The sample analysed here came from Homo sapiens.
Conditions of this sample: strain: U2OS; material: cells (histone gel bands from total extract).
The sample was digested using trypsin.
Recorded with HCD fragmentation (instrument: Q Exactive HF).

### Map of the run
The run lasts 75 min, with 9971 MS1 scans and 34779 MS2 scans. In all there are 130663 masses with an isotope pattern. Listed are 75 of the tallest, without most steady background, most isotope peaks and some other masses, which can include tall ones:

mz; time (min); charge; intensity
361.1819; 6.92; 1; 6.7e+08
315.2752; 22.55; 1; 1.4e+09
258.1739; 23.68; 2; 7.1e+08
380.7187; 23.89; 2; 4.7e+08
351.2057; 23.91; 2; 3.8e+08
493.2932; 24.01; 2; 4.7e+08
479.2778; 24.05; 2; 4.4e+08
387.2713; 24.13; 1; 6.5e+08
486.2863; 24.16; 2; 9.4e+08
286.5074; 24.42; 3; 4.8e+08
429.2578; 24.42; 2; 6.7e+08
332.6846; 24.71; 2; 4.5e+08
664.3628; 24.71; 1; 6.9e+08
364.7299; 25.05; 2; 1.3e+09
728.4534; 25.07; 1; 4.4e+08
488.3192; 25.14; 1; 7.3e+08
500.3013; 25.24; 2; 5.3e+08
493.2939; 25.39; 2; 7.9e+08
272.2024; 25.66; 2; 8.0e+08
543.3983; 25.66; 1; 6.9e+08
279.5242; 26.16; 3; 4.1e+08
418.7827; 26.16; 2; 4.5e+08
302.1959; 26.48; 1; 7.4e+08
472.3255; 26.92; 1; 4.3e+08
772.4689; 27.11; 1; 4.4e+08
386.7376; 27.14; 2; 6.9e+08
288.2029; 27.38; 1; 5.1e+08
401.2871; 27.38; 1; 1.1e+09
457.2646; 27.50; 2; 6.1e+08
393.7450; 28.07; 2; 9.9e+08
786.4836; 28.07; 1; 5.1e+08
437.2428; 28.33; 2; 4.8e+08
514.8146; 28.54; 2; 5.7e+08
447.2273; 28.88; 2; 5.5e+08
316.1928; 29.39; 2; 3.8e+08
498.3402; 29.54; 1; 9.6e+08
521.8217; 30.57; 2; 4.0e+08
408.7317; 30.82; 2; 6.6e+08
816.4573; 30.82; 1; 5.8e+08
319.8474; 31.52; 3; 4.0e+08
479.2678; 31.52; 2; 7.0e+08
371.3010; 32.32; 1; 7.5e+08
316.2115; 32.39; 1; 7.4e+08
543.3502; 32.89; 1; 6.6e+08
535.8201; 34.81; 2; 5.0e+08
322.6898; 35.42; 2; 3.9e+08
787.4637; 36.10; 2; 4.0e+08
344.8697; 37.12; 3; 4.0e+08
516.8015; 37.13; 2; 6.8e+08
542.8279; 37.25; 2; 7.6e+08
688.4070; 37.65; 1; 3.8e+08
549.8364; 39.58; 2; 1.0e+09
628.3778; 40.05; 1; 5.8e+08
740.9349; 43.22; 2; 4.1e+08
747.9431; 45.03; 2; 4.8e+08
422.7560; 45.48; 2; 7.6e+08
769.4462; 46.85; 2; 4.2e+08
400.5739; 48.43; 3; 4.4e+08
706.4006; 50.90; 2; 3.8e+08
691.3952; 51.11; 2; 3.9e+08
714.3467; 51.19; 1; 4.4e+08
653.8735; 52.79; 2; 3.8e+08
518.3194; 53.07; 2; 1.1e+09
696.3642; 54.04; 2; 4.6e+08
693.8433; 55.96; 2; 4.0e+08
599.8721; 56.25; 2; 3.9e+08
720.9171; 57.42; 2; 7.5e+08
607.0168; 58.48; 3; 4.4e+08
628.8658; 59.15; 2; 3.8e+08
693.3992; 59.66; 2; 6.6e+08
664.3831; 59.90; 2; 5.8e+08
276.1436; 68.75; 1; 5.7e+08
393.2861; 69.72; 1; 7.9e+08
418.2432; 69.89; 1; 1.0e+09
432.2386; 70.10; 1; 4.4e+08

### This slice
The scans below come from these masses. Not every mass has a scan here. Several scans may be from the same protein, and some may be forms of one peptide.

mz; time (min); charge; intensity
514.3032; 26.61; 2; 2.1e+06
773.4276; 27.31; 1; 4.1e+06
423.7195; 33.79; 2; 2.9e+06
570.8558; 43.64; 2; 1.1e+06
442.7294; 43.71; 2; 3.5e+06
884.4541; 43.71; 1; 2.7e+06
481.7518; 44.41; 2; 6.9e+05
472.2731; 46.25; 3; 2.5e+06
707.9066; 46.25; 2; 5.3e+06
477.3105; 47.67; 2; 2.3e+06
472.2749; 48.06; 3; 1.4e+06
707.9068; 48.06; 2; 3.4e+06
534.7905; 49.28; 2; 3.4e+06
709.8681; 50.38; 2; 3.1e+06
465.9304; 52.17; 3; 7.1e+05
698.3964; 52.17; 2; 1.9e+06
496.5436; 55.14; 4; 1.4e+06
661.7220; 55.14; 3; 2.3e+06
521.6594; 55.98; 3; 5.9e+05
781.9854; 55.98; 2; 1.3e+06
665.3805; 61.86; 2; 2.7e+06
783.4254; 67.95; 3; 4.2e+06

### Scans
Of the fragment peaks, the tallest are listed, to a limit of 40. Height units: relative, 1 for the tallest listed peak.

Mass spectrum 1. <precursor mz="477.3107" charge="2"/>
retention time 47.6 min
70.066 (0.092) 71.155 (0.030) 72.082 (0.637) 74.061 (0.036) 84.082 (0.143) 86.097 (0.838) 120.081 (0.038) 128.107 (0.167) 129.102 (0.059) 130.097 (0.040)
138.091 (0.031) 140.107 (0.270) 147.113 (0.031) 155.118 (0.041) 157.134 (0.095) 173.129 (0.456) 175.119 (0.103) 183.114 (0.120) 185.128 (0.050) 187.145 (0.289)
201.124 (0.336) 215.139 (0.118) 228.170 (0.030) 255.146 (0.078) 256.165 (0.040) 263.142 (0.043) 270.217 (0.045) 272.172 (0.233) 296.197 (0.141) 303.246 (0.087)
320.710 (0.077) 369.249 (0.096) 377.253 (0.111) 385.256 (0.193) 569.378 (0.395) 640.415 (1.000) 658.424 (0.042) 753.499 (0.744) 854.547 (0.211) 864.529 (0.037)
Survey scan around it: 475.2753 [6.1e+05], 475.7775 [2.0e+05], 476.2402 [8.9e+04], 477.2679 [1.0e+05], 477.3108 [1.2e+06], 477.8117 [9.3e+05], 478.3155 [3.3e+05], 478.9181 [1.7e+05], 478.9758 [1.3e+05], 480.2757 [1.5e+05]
Best candidate: VTIAK[Propionyl]IPR (highly likely)
From: Density-regulated protein (DENR, O43583)
Fragment ions: 70.07: imm P, 72.08: imm V, 74.06: imm T, 86.10: imm L/I, 157.13: IA-28 internal, 173.13: a2, 175.12: y1, 183.11: b2-18, 185.13: IA internal, 187.15: TI-28 internal, 201.12: b2, 215.14: TI internal, 228.17: AK[Propionyl]-28 internal, 255.15: y2-17, 256.17: AK[Propionyl] internal, 272.17: y2, 296.20: b3-18, 320.71: y5^2, 369.25: IAK[Propionyl] internal, 377.25: y6^2, 385.26: y3, 569.38: y4, 640.42: y5, 753.50: y6, 854.55: y7

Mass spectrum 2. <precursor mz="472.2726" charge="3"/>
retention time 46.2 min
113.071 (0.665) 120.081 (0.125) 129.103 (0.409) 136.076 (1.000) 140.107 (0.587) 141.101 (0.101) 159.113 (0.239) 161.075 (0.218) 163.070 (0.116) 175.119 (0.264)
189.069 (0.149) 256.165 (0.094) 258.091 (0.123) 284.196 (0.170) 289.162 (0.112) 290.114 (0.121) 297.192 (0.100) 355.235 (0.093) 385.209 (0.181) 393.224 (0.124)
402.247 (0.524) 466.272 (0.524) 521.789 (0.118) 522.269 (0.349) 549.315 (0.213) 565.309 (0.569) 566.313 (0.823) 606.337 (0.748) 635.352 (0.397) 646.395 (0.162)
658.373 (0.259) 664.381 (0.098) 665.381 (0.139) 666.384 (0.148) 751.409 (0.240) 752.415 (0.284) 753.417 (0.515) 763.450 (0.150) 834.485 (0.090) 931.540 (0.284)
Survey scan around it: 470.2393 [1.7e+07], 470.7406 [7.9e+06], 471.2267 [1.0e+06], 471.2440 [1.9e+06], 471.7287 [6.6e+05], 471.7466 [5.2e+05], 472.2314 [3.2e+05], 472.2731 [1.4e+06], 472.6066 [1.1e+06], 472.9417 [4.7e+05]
Best candidate: VK[Propionyl]AEPAKIEAFR (highly likely)
From: Phosphoglycerate kinase 1 (PGK1, P00558)
Fragment ions: 120.08: imm F, 175.12: y1, 284.20: b2, 297.19: PAK internal, 355.24: b3, 385.21: K[Propionyl]AE internal, 393.22: y3, 466.27: y8^2, 521.79: y9-18^2, 522.27: y4, 566.31: y10^2, 635.35: y5, 658.37: y11^2, 763.45: y6, 834.49: y7, 931.54: y8

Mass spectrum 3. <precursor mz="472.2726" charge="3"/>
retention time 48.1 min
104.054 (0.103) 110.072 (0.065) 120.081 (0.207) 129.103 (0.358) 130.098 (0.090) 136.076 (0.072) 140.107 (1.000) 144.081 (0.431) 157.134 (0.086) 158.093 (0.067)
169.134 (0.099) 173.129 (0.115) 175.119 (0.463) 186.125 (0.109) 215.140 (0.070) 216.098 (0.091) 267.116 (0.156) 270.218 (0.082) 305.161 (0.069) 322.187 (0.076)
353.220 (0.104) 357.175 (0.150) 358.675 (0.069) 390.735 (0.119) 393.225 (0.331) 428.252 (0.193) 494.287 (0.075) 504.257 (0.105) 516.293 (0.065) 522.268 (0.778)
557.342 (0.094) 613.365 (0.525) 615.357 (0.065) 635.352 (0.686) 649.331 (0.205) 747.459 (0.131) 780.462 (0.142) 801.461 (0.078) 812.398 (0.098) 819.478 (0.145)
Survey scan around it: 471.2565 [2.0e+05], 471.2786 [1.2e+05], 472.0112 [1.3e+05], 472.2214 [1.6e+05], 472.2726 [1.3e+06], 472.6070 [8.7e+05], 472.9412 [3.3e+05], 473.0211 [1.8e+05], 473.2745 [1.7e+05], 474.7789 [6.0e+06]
Same precursor as scan 2, but 2 min later. A modification may sit on another residue here, which would move the fragments between the two sites. Shared peaks include that scan's y1, y3, y4 and y5.
Best candidate: VKAEPAK[Propionyl]IEAFR (highly likely)
From: Phosphoglycerate kinase 1 (PGK1, P00558)
Fragment ions: 120.08: imm F, 158.09: y1-17, 175.12: y1, 305.16: y2-17, 322.19: y2, 353.22: PAK[Propionyl] internal, 390.74: b7^2, 393.23: y3, 428.25: b4, 494.29: y8^2, 504.26: y4-18, 522.27: y4, 635.35: y5, 780.46: b7, 801.46: y6-18, 819.48: y6

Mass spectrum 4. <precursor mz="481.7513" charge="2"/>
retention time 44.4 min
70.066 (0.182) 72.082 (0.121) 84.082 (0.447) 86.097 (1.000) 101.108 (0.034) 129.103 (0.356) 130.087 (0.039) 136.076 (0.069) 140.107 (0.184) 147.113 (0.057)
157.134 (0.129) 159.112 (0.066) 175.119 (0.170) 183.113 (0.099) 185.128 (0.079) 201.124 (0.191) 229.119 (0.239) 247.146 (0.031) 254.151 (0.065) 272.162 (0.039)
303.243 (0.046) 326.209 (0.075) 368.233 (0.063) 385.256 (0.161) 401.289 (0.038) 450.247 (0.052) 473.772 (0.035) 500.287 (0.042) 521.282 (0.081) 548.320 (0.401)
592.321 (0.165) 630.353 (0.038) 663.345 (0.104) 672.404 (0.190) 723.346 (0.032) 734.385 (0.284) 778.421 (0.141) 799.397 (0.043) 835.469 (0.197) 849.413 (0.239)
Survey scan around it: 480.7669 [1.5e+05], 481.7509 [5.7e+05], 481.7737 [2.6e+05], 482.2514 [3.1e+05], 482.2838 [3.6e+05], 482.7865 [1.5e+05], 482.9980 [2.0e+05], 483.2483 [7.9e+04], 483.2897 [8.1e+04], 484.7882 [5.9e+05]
Best candidate: LDADYPLR (almost certain)
From: Density-regulated protein (DENR, O43583)
Fragment ions: 70.07: imm P, 86.10: imm L/I, 136.08: imm Y, 175.12: y1, 201.12: a2, 229.12: b2, 272.16: a3, 368.23: y3-17, 385.26: y3, 548.32: y4, 663.35: y5, 734.39: y6, 849.41: y7

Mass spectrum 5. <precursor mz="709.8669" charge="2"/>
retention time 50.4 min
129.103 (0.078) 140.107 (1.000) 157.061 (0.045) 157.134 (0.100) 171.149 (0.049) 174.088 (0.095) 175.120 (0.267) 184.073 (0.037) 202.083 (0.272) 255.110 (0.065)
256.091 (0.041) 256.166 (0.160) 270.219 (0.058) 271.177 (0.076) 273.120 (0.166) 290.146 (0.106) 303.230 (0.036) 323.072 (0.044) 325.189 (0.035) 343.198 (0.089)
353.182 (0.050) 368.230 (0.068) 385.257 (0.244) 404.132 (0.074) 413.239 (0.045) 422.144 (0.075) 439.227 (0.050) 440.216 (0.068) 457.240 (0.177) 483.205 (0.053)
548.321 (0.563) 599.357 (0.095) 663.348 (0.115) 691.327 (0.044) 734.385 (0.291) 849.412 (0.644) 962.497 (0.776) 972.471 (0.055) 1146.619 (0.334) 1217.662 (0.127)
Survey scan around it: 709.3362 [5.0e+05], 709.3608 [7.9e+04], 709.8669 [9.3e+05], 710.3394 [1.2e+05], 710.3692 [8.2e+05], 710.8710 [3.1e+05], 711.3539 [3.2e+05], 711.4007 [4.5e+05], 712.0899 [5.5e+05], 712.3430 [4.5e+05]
Against scan 4, this peptide measures about 456.23 Da heavier. Shared peaks include that scan's y1, y3, y4, y5, y6 and y7.
Best candidate: NSAK[Propionyl]LDADYPLR (highly likely)
From: Density-regulated protein (DENR, O43583)
Fragment ions: 174.09: a2, 175.12: y1, 184.07: b2-18, 202.08: b2, 255.11: b3-18, 256.09: b3-17, 256.17: AK[Propionyl] internal, 271.18: y2-17, 273.12: b3, 325.19: SAK[Propionyl]-18 internal, 343.20: SAK[Propionyl] internal, 368.23: y3-17, 385.26: y3, 413.24: K[Propionyl]LD internal, 439.23: b4-18, 440.22: b4-17, 457.24: b4, 548.32: y4, 663.35: y5, 734.39: y6, 849.41: y7, 962.50: y8, 1146.62: y9, 1217.66: y10

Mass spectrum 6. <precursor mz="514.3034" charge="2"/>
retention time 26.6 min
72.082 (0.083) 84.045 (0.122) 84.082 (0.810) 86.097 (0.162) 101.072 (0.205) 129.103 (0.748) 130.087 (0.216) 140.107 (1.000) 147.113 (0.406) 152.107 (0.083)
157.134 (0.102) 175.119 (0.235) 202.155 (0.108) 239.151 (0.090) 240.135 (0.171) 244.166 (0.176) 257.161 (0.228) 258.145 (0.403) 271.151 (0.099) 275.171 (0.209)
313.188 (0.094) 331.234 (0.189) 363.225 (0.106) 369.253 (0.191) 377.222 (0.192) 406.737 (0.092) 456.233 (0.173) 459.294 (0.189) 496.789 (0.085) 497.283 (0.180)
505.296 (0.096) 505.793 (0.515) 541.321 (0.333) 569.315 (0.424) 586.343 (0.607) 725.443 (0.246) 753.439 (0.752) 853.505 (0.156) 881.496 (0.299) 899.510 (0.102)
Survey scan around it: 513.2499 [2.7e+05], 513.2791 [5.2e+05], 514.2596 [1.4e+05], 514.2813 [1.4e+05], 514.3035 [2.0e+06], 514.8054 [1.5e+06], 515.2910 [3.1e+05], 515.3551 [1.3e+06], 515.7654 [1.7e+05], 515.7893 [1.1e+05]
Best candidate: GGRGQIK[Propionyl]QK (highly likely)
From: Density-regulated protein (DENR, O43583)
Fragment ions: 84.05: imm Q-17, 84.08: imm K-17, 86.10: imm L/I, 101.07: imm Q, 129.10: y1-18, 130.09: y1-17, 147.11: y1, 257.16: y2-18, 258.15: y2-17, 271.15: b3, 275.17: y2, 377.22: b7^2, 456.23: b5, 459.29: y3, 505.30: precursor-18^2, 505.79: precursor-17^2, 541.32: a6, 569.32: b6, 725.44: a7, 753.44: b7, 853.51: a8, 881.50: b8

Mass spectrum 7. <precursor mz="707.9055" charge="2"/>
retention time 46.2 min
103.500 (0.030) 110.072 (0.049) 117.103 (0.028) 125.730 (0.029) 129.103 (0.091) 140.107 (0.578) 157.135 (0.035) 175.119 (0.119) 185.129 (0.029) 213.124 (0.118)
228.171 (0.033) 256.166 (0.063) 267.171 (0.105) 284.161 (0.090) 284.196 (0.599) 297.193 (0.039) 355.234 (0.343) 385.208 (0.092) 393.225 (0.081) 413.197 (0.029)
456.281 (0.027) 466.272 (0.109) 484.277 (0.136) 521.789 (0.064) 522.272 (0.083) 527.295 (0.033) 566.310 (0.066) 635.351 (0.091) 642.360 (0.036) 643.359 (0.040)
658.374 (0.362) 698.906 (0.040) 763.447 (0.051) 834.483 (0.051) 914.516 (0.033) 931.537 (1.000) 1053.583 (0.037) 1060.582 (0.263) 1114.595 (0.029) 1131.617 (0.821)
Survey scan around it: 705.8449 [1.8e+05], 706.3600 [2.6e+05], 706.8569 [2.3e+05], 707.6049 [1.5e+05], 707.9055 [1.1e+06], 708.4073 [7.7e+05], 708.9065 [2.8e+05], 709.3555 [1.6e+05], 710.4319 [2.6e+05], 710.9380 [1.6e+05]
Same neutral mass as scan 2, at another charge and at about the same time. Recurring here: that scan's y4, y5, y6, y7, y8, y8^2, y10^2 and y11^2.
Best candidate: VK[Propionyl]AEPAKIEAFR (highly likely)
From: Phosphoglycerate kinase 1 (PGK1, P00558)
Fragment ions: 175.12: y1, 228.17: K[Propionyl]A-28 internal, 256.17: K[Propionyl]A internal, 267.17: b2-17, 284.20: b2, 297.19: PAK internal, 355.23: b3, 385.21: K[Propionyl]AE internal, 393.23: y3, 456.28: a4, 466.27: y8^2, 484.28: b4, 521.79: y9-18^2, 522.27: y4, 566.31: y10^2, 635.35: y5, 658.37: y11^2, 698.91: precursor-18^2, 763.45: y6, 834.48: y7, 914.52: y8-17, 931.54: y8, 1060.58: y9, 1114.60: y10-17, 1131.62: y10

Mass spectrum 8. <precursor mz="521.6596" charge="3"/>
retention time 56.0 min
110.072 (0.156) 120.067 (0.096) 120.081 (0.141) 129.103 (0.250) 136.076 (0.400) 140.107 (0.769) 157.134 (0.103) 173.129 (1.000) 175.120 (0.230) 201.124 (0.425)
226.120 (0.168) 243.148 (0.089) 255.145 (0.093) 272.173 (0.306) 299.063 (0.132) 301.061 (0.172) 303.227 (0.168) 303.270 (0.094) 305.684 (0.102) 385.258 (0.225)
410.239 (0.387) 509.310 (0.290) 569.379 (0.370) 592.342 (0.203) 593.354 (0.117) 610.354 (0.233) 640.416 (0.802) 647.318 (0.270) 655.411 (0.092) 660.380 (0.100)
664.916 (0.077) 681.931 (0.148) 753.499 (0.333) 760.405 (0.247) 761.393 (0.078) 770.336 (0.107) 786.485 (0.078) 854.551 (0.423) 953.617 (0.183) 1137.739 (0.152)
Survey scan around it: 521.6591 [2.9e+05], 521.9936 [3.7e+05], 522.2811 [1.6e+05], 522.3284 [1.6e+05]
Against scan 1, this peptide measures about 609.35 Da heavier. Shared peaks include scan 1's y1, y2, y3, y4, y5, y6 and y7. Moved by the same mass, divided by the ion's charge: scan 1's y6^2 to 681.93 (y11^2 here).
Best candidate: TVPQK[Propionyl]VTIAK[Propionyl]IPR (highly likely)
From: Density-regulated protein (DENR, O43583)
Fragment ions: 173.13: a2, 175.12: y1, 201.12: b2, 226.12: PQ internal, 255.15: y2-17, 272.17: y2, 305.68: b5^2, 385.26: y3, 410.24: PQK[Propionyl] internal, 509.31: VPQK[Propionyl] internal, 569.38: y4, 592.34: b5-18, 610.35: b5, 640.42: y5, 681.93: y11^2, 753.50: y6, 854.55: y7, 953.62: y8, 1137.74: y9

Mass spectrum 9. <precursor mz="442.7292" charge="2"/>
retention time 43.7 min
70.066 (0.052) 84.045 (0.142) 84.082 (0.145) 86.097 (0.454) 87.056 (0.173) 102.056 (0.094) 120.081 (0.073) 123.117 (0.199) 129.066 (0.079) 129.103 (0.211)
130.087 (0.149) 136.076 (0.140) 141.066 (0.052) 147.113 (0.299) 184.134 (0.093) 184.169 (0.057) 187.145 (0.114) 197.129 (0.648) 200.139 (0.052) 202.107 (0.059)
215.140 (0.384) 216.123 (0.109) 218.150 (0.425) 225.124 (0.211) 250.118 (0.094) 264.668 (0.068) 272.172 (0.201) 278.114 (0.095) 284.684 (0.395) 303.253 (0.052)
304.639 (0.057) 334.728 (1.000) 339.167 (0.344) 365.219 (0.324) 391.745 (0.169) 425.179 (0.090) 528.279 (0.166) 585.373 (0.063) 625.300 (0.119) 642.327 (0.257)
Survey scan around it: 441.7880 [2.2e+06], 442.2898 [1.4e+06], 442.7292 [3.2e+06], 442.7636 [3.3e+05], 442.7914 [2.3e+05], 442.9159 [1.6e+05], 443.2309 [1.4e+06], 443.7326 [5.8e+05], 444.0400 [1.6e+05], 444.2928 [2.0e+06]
Best candidate: ELNYFAK (almost certain)
From: Phosphoglycerate kinase 1 (PGK1, P00558)
Fragment ions: 84.05: imm E-18, 84.08: imm K-17, 86.10: imm L/I, 87.06: imm N, 102.06: a1, 120.08: imm F, 129.10: y1-18, 130.09: y1-17, 136.08: imm Y, 147.11: y1, 200.14: y2-18, 215.14: a2, 218.15: y2, 225.12: b2-18, 250.12: NY-28 internal, 278.11: NY internal, 339.17: b3-18, 365.22: y3, 528.28: y4, 625.30: y5-17, 642.33: y5

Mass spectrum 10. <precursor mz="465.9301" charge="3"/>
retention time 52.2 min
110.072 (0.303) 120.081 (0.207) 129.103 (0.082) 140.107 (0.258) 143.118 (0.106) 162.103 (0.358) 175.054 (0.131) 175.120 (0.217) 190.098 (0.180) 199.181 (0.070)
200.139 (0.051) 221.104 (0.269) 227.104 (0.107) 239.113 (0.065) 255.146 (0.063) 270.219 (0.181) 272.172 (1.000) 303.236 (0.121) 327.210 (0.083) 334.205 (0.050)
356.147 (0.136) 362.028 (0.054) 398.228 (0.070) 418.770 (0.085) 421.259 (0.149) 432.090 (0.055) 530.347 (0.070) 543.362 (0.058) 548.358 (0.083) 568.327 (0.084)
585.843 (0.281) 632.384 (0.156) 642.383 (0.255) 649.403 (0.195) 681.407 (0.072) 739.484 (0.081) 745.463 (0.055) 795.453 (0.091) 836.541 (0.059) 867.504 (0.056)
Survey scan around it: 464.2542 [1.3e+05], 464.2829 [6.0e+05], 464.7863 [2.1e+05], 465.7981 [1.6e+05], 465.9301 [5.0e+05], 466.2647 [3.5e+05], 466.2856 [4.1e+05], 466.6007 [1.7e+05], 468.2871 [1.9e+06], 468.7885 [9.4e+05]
Best candidate: VK[Propionyl]HFLNITDPR (more likely than not)
From: Sideroflexin-2 (SFXN2, Q96NB2), if the peptide is right
Fragment ions: 110.07: imm H, 120.08: imm F, 175.12: y1, 255.15: y2-17, 272.17: y2, 398.23: b6^2, 421.26: b3, 568.33: b4, 681.41: b5, 795.45: b6

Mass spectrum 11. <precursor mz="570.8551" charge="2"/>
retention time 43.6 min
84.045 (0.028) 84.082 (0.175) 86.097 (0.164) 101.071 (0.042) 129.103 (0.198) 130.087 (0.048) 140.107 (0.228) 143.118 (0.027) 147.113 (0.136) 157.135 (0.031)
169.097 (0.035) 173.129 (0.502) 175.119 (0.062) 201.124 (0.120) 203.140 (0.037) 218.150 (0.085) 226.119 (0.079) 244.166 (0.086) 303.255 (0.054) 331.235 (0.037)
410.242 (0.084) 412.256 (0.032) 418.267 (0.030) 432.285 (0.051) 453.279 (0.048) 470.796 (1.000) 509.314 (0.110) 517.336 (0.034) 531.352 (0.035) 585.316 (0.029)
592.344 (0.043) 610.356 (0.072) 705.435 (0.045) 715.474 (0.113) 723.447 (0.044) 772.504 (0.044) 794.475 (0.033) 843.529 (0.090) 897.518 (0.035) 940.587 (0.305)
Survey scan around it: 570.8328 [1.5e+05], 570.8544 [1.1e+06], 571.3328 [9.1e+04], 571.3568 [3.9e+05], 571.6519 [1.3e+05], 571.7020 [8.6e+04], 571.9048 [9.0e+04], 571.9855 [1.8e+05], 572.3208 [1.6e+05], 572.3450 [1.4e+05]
Compared with scan 8, the neutral mass is about 422.26 Da lighter. Shared peaks include scan 8's b2 and b5. Moved by the same mass: scan 8's y4 to 147.11 (y1 here), y5 to 218.15 (y2 here), y6 to 331.24 (y3 here), y7 to 432.29 (y4 here), y8 to 531.35 (y5 here).
Best candidate: TVPQK[Propionyl]VTIAK (highly likely)
From: Density-regulated protein (DENR, O43583)
Fragment ions: 84.05: imm Q-17, 84.08: imm K-17, 86.10: imm L/I, 101.07: imm Q, 129.10: y1-18, 130.09: y1-17, 147.11: y1, 173.13: a2, 201.12: b2, 218.15: y2, 226.12: PQ internal, 331.24: y3, 410.24: PQK[Propionyl] internal, 412.26: QK[Propionyl]V internal, 432.29: y4, 453.28: b8-18^2, 470.80: y8^2, 531.35: y5, 592.34: b5-18, 610.36: b5, 715.47: y6, 843.53: y7, 940.59: y8

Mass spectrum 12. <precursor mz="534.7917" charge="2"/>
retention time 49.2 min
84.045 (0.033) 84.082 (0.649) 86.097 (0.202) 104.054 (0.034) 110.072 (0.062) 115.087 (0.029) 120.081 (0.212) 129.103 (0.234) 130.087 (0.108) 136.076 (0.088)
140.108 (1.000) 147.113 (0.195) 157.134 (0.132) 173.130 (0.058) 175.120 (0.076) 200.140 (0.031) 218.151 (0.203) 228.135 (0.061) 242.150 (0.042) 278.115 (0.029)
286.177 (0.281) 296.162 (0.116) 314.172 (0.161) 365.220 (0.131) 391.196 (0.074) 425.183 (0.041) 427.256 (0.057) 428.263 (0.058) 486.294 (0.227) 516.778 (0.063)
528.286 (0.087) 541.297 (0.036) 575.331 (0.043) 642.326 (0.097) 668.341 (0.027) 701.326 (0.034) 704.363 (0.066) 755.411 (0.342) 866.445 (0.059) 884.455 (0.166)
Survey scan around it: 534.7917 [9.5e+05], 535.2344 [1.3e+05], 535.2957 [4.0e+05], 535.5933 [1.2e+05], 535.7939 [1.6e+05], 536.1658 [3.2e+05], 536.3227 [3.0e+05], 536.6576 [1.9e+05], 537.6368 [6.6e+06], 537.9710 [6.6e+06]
Against scan 9, the neutral mass is about 184.12 Da heavier. Recurring here: scan 9's y1, y2, y3, y4 and y5.
Best candidate: K[Propionyl]ELNYFAK (about even); alternatively [Propionyl]-KELNYFAK (less likely)
Too few site-determining ions to place the modification firmly.
From: Phosphoglycerate kinase 1 (PGK1, P00558)
Fragment ions for the leading candidate: 84.05: imm E-18, 84.08: imm K-17, 86.10: imm L/I, 120.08: imm F, 129.10: y1-18, 130.09: y1-17, 136.08: imm Y, 147.11: y1, 157.13: a1, 200.14: y2-18, 218.15: y2, 228.14: LN internal, 278.12: NY internal, 286.18: a2, 296.16: b2-18, 314.17: b2, 365.22: y3, 391.20: LNY internal, 425.18: NYF internal, 427.26: b3, 528.29: y4, 541.30: b4, 642.33: y5, 704.36: b5, 755.41: y6, 866.45: y7-18, 884.46: y7

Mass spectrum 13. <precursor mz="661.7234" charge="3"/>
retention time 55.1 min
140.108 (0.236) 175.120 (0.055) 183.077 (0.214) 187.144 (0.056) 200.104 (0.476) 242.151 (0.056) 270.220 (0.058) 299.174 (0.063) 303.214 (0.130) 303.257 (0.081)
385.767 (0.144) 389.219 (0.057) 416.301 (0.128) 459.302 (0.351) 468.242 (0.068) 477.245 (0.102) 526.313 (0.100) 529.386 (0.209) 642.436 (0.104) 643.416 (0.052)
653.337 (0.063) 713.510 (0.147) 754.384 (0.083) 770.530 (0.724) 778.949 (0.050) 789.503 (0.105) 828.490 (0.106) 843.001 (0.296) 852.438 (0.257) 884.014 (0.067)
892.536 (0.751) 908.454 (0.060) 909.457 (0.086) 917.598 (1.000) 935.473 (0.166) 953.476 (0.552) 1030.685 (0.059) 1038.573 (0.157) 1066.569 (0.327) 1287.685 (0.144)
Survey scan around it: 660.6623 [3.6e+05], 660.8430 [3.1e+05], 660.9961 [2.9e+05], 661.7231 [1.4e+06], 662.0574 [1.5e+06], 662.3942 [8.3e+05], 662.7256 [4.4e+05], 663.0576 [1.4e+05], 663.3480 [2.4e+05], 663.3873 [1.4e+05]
Best candidate: AQVARPGGDTIFGK[Propionyl]IIRK (highly likely)
From: Adenosine 5'-monophosphoramidase HINT1 (HINT1, P49773)
Fragment ions: 183.08: b2-17, 200.10: b2, 242.15: GK[Propionyl] internal, 299.17: b3, 303.21: y2, 385.77: y6^2, 389.22: FGK[Propionyl] internal, 416.30: y3, 459.30: y7^2, 468.24: b10-18^2, 477.25: b10^2, 526.31: b5, 529.39: y4, 713.51: y5, 770.53: y6, 843.00: y15^2, 852.44: b9, 884.01: y16-17^2, 892.54: y16^2, 917.60: y7, 935.47: b10-18, 953.48: b10, 1030.69: y8, 1038.57: a11, 1066.57: b11

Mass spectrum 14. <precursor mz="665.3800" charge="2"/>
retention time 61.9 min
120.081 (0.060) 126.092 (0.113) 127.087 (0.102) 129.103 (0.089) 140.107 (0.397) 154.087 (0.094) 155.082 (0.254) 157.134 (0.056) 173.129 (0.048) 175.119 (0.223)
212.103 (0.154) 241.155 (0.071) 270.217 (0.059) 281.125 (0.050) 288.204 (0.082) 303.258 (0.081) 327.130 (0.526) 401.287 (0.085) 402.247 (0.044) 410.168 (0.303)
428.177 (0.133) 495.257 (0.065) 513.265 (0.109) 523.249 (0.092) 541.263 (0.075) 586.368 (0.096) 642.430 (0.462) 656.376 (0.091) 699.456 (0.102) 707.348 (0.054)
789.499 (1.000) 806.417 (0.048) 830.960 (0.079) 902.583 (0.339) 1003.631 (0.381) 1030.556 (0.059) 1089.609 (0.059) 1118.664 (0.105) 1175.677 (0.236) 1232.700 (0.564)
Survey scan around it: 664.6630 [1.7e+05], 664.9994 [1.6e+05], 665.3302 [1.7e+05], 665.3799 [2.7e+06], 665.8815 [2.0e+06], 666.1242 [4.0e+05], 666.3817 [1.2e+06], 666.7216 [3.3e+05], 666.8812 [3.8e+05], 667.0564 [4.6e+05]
Best candidate: PGGDTIFGK[Propionyl]IIR (highly likely)
From: Adenosine 5'-monophosphoramidase HINT1 (HINT1, P49773)
Fragment ions: 120.08: imm F, 127.09: a2, 155.08: b2, 175.12: y1, 212.10: b3, 288.20: y2, 327.13: b4, 401.29: y3, 410.17: b5-18, 428.18: b5, 513.27: b10-17^2, 523.25: b6-18, 541.26: b6, 642.43: y5, 656.38: precursor-18^2, 789.50: y6, 902.58: y7, 1003.63: y8, 1118.66: y9, 1175.68: y10, 1232.70: y11

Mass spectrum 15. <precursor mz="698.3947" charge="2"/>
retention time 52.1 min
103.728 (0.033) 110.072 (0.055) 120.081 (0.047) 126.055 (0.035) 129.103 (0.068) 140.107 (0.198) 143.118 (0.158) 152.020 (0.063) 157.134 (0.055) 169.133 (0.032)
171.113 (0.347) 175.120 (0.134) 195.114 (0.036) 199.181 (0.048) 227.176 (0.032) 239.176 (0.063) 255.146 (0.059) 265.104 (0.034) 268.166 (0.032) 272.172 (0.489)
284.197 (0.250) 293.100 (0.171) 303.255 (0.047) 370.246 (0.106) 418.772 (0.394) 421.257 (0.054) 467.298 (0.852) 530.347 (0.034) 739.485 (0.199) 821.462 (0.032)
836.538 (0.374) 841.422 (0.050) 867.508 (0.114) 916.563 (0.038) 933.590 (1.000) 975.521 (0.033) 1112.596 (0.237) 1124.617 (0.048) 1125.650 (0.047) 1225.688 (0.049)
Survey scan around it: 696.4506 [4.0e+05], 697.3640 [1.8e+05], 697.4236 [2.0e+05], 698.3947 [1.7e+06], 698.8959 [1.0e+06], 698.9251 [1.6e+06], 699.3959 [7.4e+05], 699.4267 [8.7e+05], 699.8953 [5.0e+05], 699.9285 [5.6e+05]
Best candidate: unassigned

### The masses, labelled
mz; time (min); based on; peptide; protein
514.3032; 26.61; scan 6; GGRGQIK[Propionyl]QK; DENR
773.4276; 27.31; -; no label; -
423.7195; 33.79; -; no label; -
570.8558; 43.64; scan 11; TVPQK[Propionyl]VTIAK; DENR
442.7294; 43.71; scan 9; ELNYFAK; PGK1
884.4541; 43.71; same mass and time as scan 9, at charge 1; ELNYFAK; PGK1
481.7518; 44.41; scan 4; LDADYPLR; DENR
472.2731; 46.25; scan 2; VK[Propionyl]AEPAKIEAFR; PGK1
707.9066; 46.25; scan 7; VK[Propionyl]AEPAKIEAFR; PGK1
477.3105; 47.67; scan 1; VTIAK[Propionyl]IPR; DENR
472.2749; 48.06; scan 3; VKAEPAK[Propionyl]IEAFR; PGK1
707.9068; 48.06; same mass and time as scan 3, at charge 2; VKAEPAK[Propionyl]IEAFR; PGK1
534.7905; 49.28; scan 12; K[Propionyl]ELNYFAK (site uncertain); PGK1
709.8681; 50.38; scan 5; NSAK[Propionyl]LDADYPLR; DENR
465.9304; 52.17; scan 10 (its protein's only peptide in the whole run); VK[Propionyl]HFLNITDPR (uncertain); SFXN2, if the peptide is right (rests on one peptide)
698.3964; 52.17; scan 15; no label; -
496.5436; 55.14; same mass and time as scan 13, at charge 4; AQVARPGGDTIFGK[Propionyl]IIRK; HINT1
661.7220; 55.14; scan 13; AQVARPGGDTIFGK[Propionyl]IIRK; HINT1
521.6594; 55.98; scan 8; TVPQK[Propionyl]VTIAK[Propionyl]IPR; DENR
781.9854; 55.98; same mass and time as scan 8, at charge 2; TVPQK[Propionyl]VTIAK[Propionyl]IPR; DENR
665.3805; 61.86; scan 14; PGGDTIFGK[Propionyl]IIR; HINT1
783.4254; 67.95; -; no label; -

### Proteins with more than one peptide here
- Scans 1, 4, 5, 6, 8 and 11: 6 peptides of Density-regulated protein (DENR, O43583). These scans cover residues 19-30, 99-107 and 110-122 of its 198 residues.
- Scans 2, 3, 7, 9 and 12: 3 peptides of Phosphoglycerate kinase 1 (PGK1, P00558). These scans cover residues 140-151 and 192-199 of its 417 residues.
- Scans 13 and 14: 2 peptides of Adenosine 5'-monophosphoramidase HINT1 (HINT1, P49773). These scans cover residues 8-25 of its 126 residues.